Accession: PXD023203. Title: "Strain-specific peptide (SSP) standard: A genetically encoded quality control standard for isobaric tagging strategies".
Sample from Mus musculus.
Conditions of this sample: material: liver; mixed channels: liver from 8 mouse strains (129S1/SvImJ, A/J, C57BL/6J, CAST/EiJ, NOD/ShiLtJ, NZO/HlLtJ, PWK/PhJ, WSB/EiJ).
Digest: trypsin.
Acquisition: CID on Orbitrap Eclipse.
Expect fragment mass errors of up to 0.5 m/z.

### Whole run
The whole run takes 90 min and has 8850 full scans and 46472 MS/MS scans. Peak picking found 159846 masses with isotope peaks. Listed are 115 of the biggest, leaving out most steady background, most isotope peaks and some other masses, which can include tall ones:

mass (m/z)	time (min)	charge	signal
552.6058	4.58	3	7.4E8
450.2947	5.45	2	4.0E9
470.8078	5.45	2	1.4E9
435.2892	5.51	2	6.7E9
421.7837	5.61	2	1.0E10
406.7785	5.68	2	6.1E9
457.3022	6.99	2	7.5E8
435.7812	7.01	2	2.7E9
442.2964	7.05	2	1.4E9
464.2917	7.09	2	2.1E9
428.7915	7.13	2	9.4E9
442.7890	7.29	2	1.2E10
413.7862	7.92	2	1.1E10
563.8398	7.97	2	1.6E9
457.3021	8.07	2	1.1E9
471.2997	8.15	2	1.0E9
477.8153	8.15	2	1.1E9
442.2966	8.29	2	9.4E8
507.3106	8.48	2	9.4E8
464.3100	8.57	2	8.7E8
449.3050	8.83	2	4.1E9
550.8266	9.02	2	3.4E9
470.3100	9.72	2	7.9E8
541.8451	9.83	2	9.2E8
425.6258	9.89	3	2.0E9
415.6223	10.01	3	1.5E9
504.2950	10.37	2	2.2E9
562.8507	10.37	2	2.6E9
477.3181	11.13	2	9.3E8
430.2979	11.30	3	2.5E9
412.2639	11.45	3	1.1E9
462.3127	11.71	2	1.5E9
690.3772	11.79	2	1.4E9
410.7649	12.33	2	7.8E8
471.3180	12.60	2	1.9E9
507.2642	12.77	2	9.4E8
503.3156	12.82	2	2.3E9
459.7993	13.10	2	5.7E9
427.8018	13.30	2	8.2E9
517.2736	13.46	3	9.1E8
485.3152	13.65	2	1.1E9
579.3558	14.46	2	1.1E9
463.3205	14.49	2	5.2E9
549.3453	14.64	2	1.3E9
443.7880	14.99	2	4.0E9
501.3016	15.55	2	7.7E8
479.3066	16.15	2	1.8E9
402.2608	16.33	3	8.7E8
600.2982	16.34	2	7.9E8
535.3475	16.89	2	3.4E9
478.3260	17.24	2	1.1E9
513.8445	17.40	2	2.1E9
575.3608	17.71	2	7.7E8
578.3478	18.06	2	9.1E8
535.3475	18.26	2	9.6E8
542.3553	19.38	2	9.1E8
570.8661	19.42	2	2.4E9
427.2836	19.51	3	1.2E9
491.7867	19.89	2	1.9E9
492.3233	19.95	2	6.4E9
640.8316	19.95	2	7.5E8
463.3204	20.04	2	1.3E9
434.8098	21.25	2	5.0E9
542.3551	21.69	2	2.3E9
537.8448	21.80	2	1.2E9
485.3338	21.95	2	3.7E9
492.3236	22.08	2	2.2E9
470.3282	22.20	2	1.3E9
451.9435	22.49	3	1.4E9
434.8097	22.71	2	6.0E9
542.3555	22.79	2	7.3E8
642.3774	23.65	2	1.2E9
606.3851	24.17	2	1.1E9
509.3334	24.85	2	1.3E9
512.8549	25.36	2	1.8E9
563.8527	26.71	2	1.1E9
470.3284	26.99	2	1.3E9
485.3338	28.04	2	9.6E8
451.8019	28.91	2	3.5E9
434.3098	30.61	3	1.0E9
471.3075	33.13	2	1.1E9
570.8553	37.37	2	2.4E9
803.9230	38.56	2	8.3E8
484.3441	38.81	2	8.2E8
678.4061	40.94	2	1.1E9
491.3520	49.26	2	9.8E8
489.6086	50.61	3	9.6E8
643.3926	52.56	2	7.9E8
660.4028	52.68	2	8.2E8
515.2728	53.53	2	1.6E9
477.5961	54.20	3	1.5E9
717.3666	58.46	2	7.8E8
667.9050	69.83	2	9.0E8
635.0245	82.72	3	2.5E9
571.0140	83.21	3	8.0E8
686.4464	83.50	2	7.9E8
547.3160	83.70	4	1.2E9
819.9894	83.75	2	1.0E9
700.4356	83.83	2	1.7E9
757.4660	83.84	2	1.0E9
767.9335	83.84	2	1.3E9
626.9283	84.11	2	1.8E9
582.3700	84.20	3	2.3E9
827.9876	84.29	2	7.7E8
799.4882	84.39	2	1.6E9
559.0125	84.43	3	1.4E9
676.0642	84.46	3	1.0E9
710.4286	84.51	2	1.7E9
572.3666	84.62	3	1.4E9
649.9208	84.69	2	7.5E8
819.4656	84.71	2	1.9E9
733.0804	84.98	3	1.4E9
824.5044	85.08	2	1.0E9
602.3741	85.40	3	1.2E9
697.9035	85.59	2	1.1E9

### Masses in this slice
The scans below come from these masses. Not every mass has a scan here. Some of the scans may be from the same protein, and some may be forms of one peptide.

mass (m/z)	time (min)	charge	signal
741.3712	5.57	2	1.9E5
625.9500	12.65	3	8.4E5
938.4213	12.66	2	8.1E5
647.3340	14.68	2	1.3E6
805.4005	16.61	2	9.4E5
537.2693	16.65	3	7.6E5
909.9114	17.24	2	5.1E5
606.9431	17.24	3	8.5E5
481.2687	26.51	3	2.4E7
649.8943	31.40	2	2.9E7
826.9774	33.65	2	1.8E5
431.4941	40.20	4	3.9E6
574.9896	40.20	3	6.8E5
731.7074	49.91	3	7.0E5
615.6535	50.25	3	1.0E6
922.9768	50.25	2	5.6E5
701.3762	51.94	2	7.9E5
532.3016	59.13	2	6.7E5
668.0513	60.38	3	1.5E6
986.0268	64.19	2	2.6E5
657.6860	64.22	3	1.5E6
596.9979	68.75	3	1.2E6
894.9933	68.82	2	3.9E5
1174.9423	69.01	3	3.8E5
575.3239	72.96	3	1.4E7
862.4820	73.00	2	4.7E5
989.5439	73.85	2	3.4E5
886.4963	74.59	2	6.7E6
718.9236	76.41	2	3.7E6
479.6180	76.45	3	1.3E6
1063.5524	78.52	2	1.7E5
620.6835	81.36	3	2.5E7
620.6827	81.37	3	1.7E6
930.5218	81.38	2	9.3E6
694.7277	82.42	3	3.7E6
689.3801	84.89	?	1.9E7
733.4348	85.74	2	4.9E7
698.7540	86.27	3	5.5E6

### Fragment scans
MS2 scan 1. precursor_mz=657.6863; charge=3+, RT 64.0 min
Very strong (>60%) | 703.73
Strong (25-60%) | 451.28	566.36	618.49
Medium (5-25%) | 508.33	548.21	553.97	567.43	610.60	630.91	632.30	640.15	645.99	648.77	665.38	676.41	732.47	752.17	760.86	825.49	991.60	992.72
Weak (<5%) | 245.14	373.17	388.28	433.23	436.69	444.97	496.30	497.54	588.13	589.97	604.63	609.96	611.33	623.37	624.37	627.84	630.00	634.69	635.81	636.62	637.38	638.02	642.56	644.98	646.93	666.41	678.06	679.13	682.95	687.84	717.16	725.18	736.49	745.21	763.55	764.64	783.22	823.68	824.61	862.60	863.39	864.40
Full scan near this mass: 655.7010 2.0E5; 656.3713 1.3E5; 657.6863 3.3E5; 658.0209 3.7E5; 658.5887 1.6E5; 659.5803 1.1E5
Peptide: (+304.21)-EEISVEDEAVDK(+304.21)
Estimated probability: 99%
Annotation:
- 451.28: y1
- 553.97: b7²⁺
- 566.36: y2
- 567.43: y2+i
- 618.49: b8²⁺
- 640.15: y9-NH3²⁺
- 665.38: y3
- 676.41: b3
- 703.73: b10²⁺
- 736.49: y4
- 763.55: b4
- 862.60: b5
- 991.60: b6
- 992.72: b6+i

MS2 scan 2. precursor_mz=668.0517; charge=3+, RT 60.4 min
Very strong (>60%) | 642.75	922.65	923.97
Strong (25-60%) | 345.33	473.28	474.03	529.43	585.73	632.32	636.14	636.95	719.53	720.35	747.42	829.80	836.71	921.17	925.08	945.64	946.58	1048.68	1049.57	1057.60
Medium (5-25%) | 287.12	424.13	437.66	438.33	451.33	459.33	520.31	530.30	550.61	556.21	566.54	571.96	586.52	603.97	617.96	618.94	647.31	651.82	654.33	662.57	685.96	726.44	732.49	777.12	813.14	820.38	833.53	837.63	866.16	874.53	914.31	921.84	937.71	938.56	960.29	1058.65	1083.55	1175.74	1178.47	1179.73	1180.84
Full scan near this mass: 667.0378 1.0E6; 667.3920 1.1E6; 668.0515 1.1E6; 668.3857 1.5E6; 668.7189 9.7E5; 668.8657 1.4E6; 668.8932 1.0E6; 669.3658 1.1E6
Peptide: (+304.21)-RVNSLAPGAISGTEGLR
Estimated probability: 99%
Annotation:
- 345.33: y3
- 473.28: b6²⁺
- 529.43: y11²⁺
- 550.61: b8²⁺
- 585.73: b9²⁺
- 632.32: y6
- 642.75: b10²⁺
- 685.96: b11²⁺
- 719.53: y7
- 829.80: b14²⁺
- 874.53: b5
- 945.64: b6
- 946.58: b6+i
- 1057.60: y11
- 1058.65: y11+i

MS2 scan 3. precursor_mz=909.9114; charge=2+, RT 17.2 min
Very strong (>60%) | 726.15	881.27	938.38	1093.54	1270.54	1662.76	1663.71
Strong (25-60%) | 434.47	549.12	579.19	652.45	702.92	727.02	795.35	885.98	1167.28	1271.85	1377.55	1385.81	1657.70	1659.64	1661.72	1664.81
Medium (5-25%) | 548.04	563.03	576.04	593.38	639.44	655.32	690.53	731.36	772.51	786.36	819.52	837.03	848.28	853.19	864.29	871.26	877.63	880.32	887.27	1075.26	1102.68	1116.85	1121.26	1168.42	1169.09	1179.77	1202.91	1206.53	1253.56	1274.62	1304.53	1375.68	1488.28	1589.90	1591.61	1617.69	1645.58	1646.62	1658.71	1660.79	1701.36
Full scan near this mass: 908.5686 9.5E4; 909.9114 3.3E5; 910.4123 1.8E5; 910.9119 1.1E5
Peptide: (+304.21)-EDCTQPDYEATSR
Estimated probability: 99%
Annotation:
- 434.47: b1 or y4
- 549.12: b2
- 652.45: b3
- 726.15: y6
- 727.02: y6+i
- 864.29: b5-NH3
- 881.27: b5
- 938.38: y8
- 1093.54: b7
- 1167.28: y10
- 1168.42: y10+i
- 1253.56: y11-NH3
- 1270.54: y11
- 1385.81: y12 or b9

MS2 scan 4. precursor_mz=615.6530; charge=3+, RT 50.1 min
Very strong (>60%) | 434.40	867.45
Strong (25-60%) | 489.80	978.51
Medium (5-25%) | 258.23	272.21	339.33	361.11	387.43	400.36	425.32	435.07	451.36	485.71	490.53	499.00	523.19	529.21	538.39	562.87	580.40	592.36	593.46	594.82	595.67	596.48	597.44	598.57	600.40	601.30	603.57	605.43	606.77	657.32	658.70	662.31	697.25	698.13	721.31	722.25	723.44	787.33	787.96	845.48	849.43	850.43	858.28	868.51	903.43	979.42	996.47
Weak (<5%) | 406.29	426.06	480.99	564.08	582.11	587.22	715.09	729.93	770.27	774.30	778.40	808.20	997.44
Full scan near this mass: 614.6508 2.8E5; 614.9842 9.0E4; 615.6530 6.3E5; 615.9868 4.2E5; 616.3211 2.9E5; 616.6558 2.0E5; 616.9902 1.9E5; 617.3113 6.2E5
Peptide: (+304.21)-TWEQEPLQEQPR
Estimated probability: 99%
Annotation:
- 272.21: y2
- 400.36: y3
- 406.29: b1
- 425.32: y7-H2O²⁺ or b4²⁺
- 434.40: y7²⁺
- 489.80: b5²⁺ or y8-H2O²⁺
- 499.00: y8²⁺
- 529.21: y4
- 538.39: b6²⁺
- 562.87: y9²⁺
- 592.36: b2
- 593.46: b2+i
- 594.82: b7²⁺
- 657.32: y5
- 658.70: b8²⁺
- 721.31: b3
- 722.25: b3+i
- 723.44: b9²⁺
- 778.40: b10-H2O²⁺
- 787.33: b10²⁺
- 849.43: b4
- 867.45: y7
- 868.51: y7+i
- 978.51: b5
- 979.42: b5+i
- 996.47: y8
- 997.44: y8+i

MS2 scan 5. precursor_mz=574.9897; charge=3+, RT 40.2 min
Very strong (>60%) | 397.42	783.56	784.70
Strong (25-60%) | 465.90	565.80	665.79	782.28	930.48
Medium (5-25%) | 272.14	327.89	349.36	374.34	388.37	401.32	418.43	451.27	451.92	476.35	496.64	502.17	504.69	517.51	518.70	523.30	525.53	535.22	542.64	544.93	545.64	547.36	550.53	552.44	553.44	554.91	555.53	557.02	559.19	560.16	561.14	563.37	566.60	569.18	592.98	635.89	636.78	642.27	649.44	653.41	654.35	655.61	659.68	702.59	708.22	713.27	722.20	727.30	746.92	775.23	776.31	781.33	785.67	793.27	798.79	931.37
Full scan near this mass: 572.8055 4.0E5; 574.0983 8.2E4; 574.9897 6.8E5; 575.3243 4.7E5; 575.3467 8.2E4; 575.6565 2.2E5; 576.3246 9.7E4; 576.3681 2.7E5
Peptide: (+304.21)-LVHFEPHMRPR
Estimated probability: 99%
Annotation:
- 272.14: y2
- 327.89: b3²⁺
- 397.42: y6²⁺
- 401.32: b4²⁺
- 418.43: b1
- 465.90: b5²⁺
- 535.22: y8²⁺
- 559.19: y4
- 569.18: p-H2O³⁺
- 653.41: y10²⁺
- 654.35: b3
- 775.23: b10²⁺
- 783.56: b4-H2O
- 793.27: y6
- 930.48: b5
- 931.37: b5+i

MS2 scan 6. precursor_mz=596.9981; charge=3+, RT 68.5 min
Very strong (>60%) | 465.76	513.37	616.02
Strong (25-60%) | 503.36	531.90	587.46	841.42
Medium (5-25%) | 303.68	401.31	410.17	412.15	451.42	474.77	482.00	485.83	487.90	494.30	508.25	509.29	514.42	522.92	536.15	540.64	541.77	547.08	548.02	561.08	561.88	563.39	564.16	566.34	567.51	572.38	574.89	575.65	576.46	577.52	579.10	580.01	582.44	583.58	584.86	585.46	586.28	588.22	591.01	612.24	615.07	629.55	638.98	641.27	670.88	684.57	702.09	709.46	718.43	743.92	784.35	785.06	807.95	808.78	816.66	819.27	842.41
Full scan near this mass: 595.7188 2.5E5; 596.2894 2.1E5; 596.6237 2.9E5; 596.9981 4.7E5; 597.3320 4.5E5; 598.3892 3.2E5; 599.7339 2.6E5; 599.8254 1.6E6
Peptide: (+304.21)-AIASATEGGS(+27.99)VPQIR
Estimated probability: 90%
Annotation:
- 465.76: b7-H2O²⁺
- 474.77: b7²⁺
- 485.83: y9²⁺
- 494.30: b8-H2O²⁺
- 503.36: b8²⁺
- 513.37: y4
- 514.42: y4+i
- 531.90: b9²⁺
- 612.24: y5
- 638.98: b11²⁺
- 718.43: b5
- 784.35: y7
- 807.95: b14²⁺
- 841.42: y8
- 842.41: y8+i

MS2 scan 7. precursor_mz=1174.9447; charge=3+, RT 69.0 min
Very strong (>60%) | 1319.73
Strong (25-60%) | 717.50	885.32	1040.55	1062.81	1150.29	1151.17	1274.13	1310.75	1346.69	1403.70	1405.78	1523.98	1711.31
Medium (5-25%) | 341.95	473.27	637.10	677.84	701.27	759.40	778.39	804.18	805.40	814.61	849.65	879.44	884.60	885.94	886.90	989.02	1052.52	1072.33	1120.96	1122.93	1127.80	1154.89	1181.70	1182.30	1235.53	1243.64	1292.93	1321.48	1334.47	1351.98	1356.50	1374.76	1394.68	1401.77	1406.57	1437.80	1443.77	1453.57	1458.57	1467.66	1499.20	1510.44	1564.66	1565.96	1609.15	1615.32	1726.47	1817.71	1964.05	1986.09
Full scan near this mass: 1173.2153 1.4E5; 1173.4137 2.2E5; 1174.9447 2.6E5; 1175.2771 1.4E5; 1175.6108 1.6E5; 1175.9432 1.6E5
Peptide: (+304.21)-GNLQPAPAQPPGDPAAQASVSNGEDAGGGVGK(+304.21)
Estimated probability: 90%
Annotation:
- 717.50: b4
- 778.39: y6
- 805.40: y15²⁺
- 814.61: b5
- 849.65: y7
- 885.32: b16-H2O²⁺ or b6
- 1122.93: y22²⁺
- 1181.70: b9
- 1235.53: y24²⁺
- 1310.75: y26-H2O²⁺
- 1319.73: y26²⁺
- 1401.77: b27²⁺
- 1403.70: y28²⁺
- 1467.66: y29²⁺
- 1499.20: b30-H2O²⁺
- 1523.98: y30²⁺
- 1986.09: b18

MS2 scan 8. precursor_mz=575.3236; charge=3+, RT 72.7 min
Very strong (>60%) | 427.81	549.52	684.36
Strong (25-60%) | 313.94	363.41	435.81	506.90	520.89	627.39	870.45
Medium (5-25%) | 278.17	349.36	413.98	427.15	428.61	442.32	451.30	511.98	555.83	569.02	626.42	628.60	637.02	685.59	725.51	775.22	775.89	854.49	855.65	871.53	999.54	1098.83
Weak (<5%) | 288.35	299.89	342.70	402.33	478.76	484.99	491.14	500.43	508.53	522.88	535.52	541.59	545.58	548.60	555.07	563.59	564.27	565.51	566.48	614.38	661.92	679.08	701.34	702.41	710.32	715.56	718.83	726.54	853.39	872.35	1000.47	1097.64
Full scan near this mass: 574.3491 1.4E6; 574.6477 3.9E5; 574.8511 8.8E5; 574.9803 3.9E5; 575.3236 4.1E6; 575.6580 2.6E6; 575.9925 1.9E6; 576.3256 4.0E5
Peptide: (+304.21)-HLAVEWGPQNIR
Estimated probability: 99%
Annotation:
- 278.17: b2²⁺
- 288.35: y2
- 313.94: b3²⁺
- 342.70: y6²⁺
- 363.41: b4²⁺
- 402.33: y3
- 427.81: b5²⁺
- 435.81: y7²⁺
- 442.32: b1
- 500.43: y8²⁺
- 511.98: b6-H2O²⁺
- 520.89: b6²⁺
- 549.52: b7²⁺
- 626.42: b3
- 627.39: y5
- 661.92: b9²⁺
- 684.36: y6
- 725.51: b4
- 726.54: b4+i
- 854.49: b5
- 855.65: b5+i
- 870.45: y7
- 871.53: y7+i
- 999.54: y8
- 1000.47: y8+i
- 1097.64: b7

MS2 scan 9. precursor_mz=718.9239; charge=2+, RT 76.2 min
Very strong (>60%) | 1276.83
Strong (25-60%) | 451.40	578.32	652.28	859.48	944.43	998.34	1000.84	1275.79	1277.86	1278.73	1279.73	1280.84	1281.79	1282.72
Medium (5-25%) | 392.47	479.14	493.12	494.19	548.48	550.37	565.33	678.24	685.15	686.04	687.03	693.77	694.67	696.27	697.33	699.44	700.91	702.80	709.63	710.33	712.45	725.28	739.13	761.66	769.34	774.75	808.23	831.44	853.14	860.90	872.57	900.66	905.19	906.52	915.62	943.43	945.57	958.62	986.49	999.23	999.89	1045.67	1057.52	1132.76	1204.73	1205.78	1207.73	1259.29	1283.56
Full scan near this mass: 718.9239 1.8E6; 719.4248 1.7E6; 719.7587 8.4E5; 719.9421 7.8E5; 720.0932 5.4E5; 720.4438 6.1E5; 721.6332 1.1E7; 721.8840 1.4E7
Peptide: (+304.21)-LFSGYNK(+304.21)
Estimated probability: 90%
Annotation:
- 451.40: y1
- 565.33: y2 or b2
- 652.28: b3
- 872.57: y5 or b5
- 986.49: b6

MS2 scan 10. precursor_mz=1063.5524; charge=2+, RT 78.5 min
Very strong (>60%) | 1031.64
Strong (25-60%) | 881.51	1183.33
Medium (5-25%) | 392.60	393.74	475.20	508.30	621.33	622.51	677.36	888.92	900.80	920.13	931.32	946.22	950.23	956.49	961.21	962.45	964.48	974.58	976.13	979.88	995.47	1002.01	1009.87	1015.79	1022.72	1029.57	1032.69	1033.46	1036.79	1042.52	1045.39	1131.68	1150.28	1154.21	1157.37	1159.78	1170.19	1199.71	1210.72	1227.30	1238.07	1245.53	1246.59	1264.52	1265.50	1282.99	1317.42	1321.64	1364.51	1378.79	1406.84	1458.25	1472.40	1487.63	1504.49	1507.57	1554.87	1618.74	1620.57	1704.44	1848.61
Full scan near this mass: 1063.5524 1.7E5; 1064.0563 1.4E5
Peptide: (+304.21)-GIM(+15.99)EEDSYPYIGK(+304.21)
Estimated probability: 99%
Annotation:
- 475.20: b2
- 508.30: y2
- 621.33: y3
- 622.51: b3
- 881.51: y5
- 995.47: b6
- 1131.68: y7
- 1245.53: b8
- 1246.59: y8
- 1487.63: b10-H2O
- 1618.74: b11

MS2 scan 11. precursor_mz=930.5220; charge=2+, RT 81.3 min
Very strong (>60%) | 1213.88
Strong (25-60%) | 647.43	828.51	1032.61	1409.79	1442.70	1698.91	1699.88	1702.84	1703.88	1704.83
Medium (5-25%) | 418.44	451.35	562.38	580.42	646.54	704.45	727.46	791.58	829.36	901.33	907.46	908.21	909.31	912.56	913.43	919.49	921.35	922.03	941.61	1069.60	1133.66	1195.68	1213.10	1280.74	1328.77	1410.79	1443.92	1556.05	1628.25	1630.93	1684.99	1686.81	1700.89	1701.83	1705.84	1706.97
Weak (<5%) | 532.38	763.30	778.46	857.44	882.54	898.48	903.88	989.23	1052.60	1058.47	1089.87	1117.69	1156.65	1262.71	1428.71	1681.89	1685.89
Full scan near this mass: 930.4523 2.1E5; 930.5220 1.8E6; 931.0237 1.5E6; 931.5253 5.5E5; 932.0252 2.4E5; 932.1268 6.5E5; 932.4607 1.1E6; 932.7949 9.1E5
Peptide: (+304.21)-LNDGSQITFEK(+304.21)
Estimated probability: 99%
Annotation:
- 418.44: b1
- 451.35: y1
- 532.38: b2
- 562.38: y2-H2O
- 580.42: y2
- 647.43: b3
- 704.45: b4
- 727.46: y3
- 791.58: b5
- 828.51: y4
- 829.36: y4+i
- 919.49: b6
- 921.35: p-H2O²⁺
- 941.61: y5
- 1032.61: b7
- 1052.60: y6-NH3
- 1069.60: y6
- 1133.66: b8
- 1156.65: y7
- 1195.68: y8-H2O
- 1213.88: y8
- 1262.71: b9-H2O
- 1280.74: b9
- 1328.77: y9
- 1409.79: b10
- 1410.79: b10+i
- 1442.70: y10

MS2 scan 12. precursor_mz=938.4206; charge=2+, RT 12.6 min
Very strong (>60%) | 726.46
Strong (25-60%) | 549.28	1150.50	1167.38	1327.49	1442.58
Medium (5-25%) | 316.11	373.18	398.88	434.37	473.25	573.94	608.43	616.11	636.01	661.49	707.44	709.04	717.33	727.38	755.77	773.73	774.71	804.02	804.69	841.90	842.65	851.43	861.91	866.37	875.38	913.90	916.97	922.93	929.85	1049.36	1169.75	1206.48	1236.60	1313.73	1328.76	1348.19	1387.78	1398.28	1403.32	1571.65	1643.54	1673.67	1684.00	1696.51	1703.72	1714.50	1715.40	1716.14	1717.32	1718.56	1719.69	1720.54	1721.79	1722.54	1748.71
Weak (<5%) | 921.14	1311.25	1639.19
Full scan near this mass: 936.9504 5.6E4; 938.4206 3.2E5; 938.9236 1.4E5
Against scan 3, the neutral mass is about 57.02 Da heavier. Shared peaks include that scan's b2, y6 and y10. Moved by the same mass: scan 3's b7 to 1150.50, y11 to 1327.49.
Peptide: (+304.21)-EDC(+57.02)TQPDYEATSR
Estimated probability: 98%
Annotation:
- 434.37: y4 or b1
- 549.28: b2
- 726.46: y6
- 727.38: y6+i
- 1049.36: y9-NH3
- 1150.50: b7
- 1167.38: y10
- 1313.73: b8
- 1327.49: y11
- 1442.58: y12

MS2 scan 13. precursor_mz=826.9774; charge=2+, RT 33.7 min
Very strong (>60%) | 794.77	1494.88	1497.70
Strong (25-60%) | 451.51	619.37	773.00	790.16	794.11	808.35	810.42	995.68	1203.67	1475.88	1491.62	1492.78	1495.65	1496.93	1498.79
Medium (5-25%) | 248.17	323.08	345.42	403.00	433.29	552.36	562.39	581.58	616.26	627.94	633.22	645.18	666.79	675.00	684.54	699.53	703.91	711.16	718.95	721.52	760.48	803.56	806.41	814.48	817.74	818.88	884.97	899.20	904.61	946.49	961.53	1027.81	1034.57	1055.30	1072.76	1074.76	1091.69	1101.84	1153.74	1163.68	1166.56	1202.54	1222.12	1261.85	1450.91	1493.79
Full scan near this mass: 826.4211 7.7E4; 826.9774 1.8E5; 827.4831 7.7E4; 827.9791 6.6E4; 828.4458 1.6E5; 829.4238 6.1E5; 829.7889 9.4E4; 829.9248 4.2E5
Peptide: (+304.21)-QEAQAELQK(+304.21)
Estimated probability: 98%
Annotation:
- 433.29: b1
- 451.51: y1
- 562.39: b2
- 616.26: b3-NH3
- 633.22: b3
- 803.56: y4-H2O
- 814.48: b5-H2O
- 961.53: b6
- 1074.76: b7 or y7-NH3
- 1091.69: y7

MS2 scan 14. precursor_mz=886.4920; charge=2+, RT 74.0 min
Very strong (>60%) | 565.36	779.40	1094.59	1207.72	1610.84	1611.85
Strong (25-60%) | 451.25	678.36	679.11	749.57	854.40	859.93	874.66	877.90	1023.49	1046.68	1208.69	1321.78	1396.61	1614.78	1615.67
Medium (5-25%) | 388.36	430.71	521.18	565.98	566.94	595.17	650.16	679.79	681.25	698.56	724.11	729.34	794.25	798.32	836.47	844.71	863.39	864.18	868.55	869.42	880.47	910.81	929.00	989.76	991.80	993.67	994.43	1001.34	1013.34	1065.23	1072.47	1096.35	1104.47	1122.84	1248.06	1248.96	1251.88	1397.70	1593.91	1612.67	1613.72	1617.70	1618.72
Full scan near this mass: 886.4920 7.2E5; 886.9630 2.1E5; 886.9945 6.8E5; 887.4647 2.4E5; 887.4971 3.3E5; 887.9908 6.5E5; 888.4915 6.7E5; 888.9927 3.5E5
Peptide: (+304.21)-SEEEIMAINK(+304.21)
Estimated probability: 99%
Annotation:
- 451.25: y1
- 521.18: b2
- 565.36: y2
- 650.16: b3
- 678.36: y3
- 749.57: y4
- 779.40: b4
- 877.90: p-H2O²⁺
- 880.47: y5
- 993.67: y6
- 1023.49: b6
- 1094.59: b7
- 1122.84: y7
- 1207.72: b8
- 1208.69: b8+i
- 1251.88: y8
- 1321.78: b9

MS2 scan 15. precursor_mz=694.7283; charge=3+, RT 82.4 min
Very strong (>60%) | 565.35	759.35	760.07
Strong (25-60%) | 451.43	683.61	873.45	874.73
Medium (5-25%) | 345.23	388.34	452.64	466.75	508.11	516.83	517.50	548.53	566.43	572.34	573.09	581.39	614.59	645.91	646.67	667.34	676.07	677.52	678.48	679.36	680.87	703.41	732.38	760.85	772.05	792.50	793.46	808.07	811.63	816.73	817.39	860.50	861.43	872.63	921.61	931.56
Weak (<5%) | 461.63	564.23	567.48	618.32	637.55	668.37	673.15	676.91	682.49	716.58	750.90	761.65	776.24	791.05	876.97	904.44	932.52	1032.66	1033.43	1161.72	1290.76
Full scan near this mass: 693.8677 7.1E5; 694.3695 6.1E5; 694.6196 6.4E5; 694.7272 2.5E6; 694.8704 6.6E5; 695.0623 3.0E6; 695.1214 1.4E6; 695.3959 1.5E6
Peptide: (+304.21)-QSLVQATEENLNK(+304.21)
Estimated probability: 99%
Annotation:
- 451.43: y1
- 565.35: y2
- 566.43: y2+i
- 572.34: b8-H2O²⁺
- 581.39: b8²⁺
- 645.91: b9²⁺
- 676.07: y9²⁺
- 678.48: y3
- 732.38: b4
- 759.35: b11²⁺
- 792.50: y4
- 793.46: y4+i
- 816.73: b12²⁺ or y12-H2O²⁺
- 860.50: b5
- 921.61: y5
- 931.56: b6
- 1032.66: b7
- 1161.72: b8
- 1290.76: b9

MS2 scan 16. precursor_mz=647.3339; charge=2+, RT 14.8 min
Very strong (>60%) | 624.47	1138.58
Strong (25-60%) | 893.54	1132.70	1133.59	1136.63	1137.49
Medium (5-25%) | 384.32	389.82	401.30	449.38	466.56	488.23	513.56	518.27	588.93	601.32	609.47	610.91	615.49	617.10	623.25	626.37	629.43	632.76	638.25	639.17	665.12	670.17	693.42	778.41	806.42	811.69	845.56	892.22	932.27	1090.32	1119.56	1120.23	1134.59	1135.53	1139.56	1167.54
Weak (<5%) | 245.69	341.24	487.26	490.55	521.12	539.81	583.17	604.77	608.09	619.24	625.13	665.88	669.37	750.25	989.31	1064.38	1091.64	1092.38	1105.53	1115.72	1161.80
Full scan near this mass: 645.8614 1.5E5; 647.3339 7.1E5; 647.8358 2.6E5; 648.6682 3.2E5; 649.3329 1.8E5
Peptide: (+304.21)-GSS(+27.99)ELSPER
Estimated probability: 60%
Alternative assignments: (+304.21)-GSSELS(+27.99)PER [10%]
These differ only in where the modification sits.
Annotation for the first candidate:
- 401.30: y3
- 449.38: b2
- 488.23: y4
- 601.32: y5
- 638.25: p-H2O²⁺
- 693.42: b4
- 778.41: a5
- 806.42: b5
- 893.54: b6
- 1091.64: a8
- 1119.56: b8

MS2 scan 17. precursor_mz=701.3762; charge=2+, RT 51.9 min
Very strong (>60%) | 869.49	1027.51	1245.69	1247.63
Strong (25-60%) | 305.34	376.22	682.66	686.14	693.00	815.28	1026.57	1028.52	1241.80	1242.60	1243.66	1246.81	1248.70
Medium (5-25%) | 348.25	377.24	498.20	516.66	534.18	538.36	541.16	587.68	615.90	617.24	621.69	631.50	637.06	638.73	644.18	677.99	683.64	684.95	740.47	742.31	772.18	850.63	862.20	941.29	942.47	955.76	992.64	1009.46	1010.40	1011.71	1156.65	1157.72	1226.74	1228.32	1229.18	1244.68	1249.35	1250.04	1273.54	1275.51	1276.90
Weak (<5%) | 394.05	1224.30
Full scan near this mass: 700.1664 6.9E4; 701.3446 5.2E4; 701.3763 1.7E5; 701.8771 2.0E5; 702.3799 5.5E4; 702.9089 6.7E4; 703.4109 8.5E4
Peptide: (+304.21)-ASAPSGSFFAR
Estimated probability: 90%
Annotation:
- 348.25: a1
- 376.22: b1
- 377.24: b1+i
- 534.18: b3
- 631.50: b4
- 1009.46: b8
- 1010.40: b8+i
- 1026.57: y10
- 1156.65: b9

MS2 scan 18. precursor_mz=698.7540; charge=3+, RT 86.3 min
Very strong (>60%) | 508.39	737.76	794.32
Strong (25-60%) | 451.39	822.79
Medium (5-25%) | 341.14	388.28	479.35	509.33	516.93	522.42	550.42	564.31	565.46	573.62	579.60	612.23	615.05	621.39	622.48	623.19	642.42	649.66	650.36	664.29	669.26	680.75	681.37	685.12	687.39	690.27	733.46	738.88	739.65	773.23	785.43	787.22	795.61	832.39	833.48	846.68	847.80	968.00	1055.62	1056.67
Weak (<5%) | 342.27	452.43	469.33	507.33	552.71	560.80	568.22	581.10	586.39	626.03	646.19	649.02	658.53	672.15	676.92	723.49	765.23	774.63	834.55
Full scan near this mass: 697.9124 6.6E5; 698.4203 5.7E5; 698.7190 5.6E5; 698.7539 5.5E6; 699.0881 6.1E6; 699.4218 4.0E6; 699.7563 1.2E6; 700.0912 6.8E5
Peptide: (+304.21)-EDLALWLTNLLGK(+304.21)
Estimated probability: 99%
Annotation:
- 451.39: y1
- 452.43: y1+i
- 508.39: y2
- 509.33: y2+i
- 516.93: b6²⁺
- 621.39: y3
- 622.48: y3+i
- 681.37: y9²⁺ or b9²⁺
- 733.46: b4
- 737.76: b10²⁺
- 794.32: b11²⁺
- 846.68: b5

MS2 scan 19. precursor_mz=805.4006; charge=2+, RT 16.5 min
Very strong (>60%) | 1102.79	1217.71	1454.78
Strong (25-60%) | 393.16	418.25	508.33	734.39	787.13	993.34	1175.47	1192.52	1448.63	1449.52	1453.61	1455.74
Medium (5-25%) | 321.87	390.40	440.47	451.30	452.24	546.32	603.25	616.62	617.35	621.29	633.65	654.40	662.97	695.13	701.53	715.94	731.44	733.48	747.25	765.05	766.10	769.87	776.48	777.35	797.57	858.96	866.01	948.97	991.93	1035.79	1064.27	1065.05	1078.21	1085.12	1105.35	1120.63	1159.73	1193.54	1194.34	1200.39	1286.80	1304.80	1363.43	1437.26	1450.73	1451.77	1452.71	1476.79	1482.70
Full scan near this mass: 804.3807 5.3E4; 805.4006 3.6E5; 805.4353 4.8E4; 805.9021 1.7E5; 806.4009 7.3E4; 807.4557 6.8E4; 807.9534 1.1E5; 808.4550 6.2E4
Peptide: (+304.21)-IQANQQDDSMR
Estimated probability: 99%
Annotation:
- 390.40: a1
- 393.16: y3
- 418.25: b1
- 440.47: y7²⁺
- 508.33: y4
- 546.32: b2
- 617.35: b3
- 731.44: b4
- 993.34: y8
- 1064.27: y9
- 1175.47: y10-NH3
- 1192.52: y10
- 1193.54: y10+i
- 1217.71: b8
- 1286.80: b9-H2O

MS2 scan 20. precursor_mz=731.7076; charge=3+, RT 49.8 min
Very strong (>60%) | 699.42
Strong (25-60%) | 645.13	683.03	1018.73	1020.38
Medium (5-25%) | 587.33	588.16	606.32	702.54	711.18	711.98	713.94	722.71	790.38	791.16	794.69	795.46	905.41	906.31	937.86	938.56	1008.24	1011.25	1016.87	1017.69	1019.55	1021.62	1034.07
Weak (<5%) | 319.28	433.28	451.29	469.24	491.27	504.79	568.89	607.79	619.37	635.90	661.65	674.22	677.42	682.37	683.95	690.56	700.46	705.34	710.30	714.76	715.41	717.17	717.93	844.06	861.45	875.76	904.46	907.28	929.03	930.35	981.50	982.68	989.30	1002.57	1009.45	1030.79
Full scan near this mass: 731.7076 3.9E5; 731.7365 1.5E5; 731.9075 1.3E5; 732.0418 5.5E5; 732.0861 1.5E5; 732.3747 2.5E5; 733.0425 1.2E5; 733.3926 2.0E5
Peptide: (+304.21)-SVDALDDINRPGSTESGR
Estimated probability: 99%
Annotation:
- 491.27: b2
- 587.33: y11²⁺
- 606.32: b3
- 645.13: y12²⁺
- 677.42: b4
- 702.54: b10²⁺ or y13²⁺
- 790.38: b5 or y8
- 794.69: y15²⁺
- 905.41: b6
- 906.31: b6+i
- 981.50: b16²⁺
- 1020.38: b7

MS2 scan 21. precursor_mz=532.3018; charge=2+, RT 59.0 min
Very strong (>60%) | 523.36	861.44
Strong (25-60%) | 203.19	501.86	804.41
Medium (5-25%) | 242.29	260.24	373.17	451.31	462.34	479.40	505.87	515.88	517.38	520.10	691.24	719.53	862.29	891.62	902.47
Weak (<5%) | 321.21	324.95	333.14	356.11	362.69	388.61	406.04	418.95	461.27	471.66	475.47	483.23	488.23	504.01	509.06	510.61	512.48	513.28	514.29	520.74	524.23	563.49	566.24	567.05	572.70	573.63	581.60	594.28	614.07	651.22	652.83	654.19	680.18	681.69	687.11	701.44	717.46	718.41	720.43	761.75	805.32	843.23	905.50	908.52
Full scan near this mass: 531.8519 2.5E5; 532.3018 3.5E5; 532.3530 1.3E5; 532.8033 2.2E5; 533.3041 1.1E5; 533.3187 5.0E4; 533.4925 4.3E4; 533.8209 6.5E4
Peptide: (+304.21)-GTLDLGPS
Estimated probability: 98%
Annotation:
- 203.19: y2
- 260.24: y3
- 373.17: y4
- 488.23: y5
- 523.36: p-H2O²⁺
- 691.24: b4
- 804.41: b5
- 805.32: b5+i
- 861.44: b6
- 862.29: b6+i

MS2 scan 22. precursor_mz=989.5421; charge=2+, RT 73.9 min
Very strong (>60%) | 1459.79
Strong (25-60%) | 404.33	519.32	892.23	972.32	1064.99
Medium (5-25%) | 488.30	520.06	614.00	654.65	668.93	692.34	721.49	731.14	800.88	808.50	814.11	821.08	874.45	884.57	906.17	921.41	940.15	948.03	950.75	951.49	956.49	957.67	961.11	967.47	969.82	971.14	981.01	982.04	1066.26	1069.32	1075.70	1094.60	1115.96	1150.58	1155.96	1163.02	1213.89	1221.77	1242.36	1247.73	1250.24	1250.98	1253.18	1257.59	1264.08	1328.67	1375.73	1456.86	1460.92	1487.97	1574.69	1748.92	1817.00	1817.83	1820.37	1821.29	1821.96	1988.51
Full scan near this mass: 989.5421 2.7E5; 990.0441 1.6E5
Peptide: (+304.21)-VDPDYTVYAQAK(+304.21)
Estimated probability: 99%
Annotation:
- 404.33: b1
- 519.32: b2
- 721.49: y4
- 884.57: y5
- 967.47: a6
- 1094.60: b7
- 1247.73: y8
- 1257.59: b8
- 1328.67: b9
- 1456.86: b10
- 1459.79: y10
- 1460.92: y10+i
- 1574.69: y11

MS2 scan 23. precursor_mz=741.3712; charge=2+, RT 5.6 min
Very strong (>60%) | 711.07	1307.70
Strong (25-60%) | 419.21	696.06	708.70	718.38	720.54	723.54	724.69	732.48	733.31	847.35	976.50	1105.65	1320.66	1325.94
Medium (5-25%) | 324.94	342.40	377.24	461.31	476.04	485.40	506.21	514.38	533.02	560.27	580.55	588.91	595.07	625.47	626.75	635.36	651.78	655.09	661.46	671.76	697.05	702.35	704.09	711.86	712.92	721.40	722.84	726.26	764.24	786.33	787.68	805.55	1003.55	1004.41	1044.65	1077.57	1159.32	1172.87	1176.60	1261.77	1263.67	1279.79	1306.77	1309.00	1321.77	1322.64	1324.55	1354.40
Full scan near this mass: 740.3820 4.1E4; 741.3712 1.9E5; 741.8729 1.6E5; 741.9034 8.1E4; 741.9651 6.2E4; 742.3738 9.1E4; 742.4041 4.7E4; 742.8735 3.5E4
Peptide: (+304.21)-RQEEEEAMR
Estimated probability: 99%
Annotation:
- 377.24: y3
- 461.31: b1
- 506.21: y4
- 635.36: y5
- 718.38: b3
- 732.48: p-H2O²⁺
- 764.24: y6
- 847.35: b4
- 976.50: b5
- 1003.55: y8-H2O
- 1105.65: b6
- 1176.60: b7
- 1307.70: b8

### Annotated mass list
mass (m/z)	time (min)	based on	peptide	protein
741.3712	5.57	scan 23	(+304.21)-RQEEEEAMR	Ythdf3
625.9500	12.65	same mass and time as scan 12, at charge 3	(+304.21)-EDC(+57.02)TQPDYEATSR	Prodh2
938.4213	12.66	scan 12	(+304.21)-EDC(+57.02)TQPDYEATSR	Prodh2
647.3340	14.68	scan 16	(+304.21)-GSS(+27.99)ELSPER (uncertain)	Prodh2, if the peptide is right
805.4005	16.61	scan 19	(+304.21)-IQANQQDDSMR	Lsr
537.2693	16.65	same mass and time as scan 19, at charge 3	(+304.21)-IQANQQDDSMR	Lsr
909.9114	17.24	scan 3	(+304.21)-EDCTQPDYEATSR	Prodh2
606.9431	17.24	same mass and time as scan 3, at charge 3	(+304.21)-EDCTQPDYEATSR	Prodh2
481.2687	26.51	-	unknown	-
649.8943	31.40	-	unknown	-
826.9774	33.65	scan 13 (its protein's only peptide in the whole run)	(+304.21)-QEAQAELQK(+304.21)	Diaph2 (rests on one peptide)
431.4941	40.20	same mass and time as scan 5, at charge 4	(+304.21)-LVHFEPHMRPR	Mtarc1
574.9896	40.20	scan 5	(+304.21)-LVHFEPHMRPR	Mtarc1
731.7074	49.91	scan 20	(+304.21)-SVDALDDINRPGSTESGR	Lsr
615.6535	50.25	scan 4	(+304.21)-TWEQEPLQEQPR	Lsr
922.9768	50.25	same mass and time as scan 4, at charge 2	(+304.21)-TWEQEPLQEQPR	Lsr
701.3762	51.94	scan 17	(+304.21)-ASAPSGSFFAR	Gas2
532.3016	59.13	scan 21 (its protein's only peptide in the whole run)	(+304.21)-GTLDLGPS	Fuom (rests on one peptide)
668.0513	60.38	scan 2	(+304.21)-RVNSLAPGAISGTEGLR	Decr2
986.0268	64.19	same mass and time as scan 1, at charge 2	(+304.21)-EEISVEDEAVDK(+304.21)	Ganc
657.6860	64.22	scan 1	(+304.21)-EEISVEDEAVDK(+304.21)	Ganc
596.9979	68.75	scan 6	(+304.21)-AIASATEGGS(+27.99)VPQIR	Aifm1
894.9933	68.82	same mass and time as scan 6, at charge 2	(+304.21)-AIASATEGGS(+27.99)VPQIR	Aifm1
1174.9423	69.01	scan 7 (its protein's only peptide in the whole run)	(+304.21)-GNLQPAPAQPPGDPAAQASVSNGEDAGGGVGK(+304.21)	Ubfd1 (rests on one peptide)
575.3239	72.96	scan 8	(+304.21)-HLAVEWGPQNIR	Decr2
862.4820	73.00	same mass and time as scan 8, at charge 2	(+304.21)-HLAVEWGPQNIR	Decr2
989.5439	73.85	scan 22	(+304.21)-VDPDYTVYAQAK(+304.21)	Ganc
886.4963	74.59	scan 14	(+304.21)-SEEEIMAINK(+304.21)	a variant or close relative of Ces2e
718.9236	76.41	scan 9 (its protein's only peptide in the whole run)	(+304.21)-LFSGYNK(+304.21)	Chrna4 (rests on one peptide)
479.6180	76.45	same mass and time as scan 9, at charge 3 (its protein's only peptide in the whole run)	(+304.21)-LFSGYNK(+304.21)	Chrna4 (rests on one peptide)
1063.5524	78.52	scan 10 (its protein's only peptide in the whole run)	(+304.21)-GIM(+15.99)EEDSYPYIGK(+304.21)	Ctsh (rests on one peptide)
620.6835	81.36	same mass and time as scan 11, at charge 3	(+304.21)-LNDGSQITFEK(+304.21)	Aifm1
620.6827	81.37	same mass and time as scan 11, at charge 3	(+304.21)-LNDGSQITFEK(+304.21)	Aifm1
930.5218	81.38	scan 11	(+304.21)-LNDGSQITFEK(+304.21)	Aifm1
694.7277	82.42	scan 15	(+304.21)-QSLVQATEENLNK(+304.21)	Itih4
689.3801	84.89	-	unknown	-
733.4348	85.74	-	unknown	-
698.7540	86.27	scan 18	(+304.21)-EDLALWLTNLLGK(+304.21)	Gas2

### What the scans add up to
- Scans 1 and 22: 2 peptides of Neutral alpha-glucosidase C (Ganc, Q8BVW0). These scans cover residues 7-18 and 426-437 of its 898 residues.
- Scans 2 and 8: 2 peptides of Peroxisomal 2,4-dienoyl-CoA reductase [(3E)-enoyl-CoA-producing] (Decr2, Q9WV68). These scans cover residues 191-218 of its 292 residues.
- Scans 4, 19 and 20: 3 peptides of Lipolysis-stimulated lipoprotein receptor (Lsr, Q99KG5). These scans cover residues 336-346, 413-424 and 436-453 of its 594 residues.
- Scans 6 and 11: 2 peptides of Apoptosis-inducing factor 1, mitochondrial (Aifm1, Q9Z0X1). These scans cover residues 112-126 and 244-254 of its 612 residues.
- Scans 17 and 18: 2 peptides of Growth arrest-specific protein 2 (Gas2, P11862). These scans cover residues 39-51 and 101-111 of its 314 residues.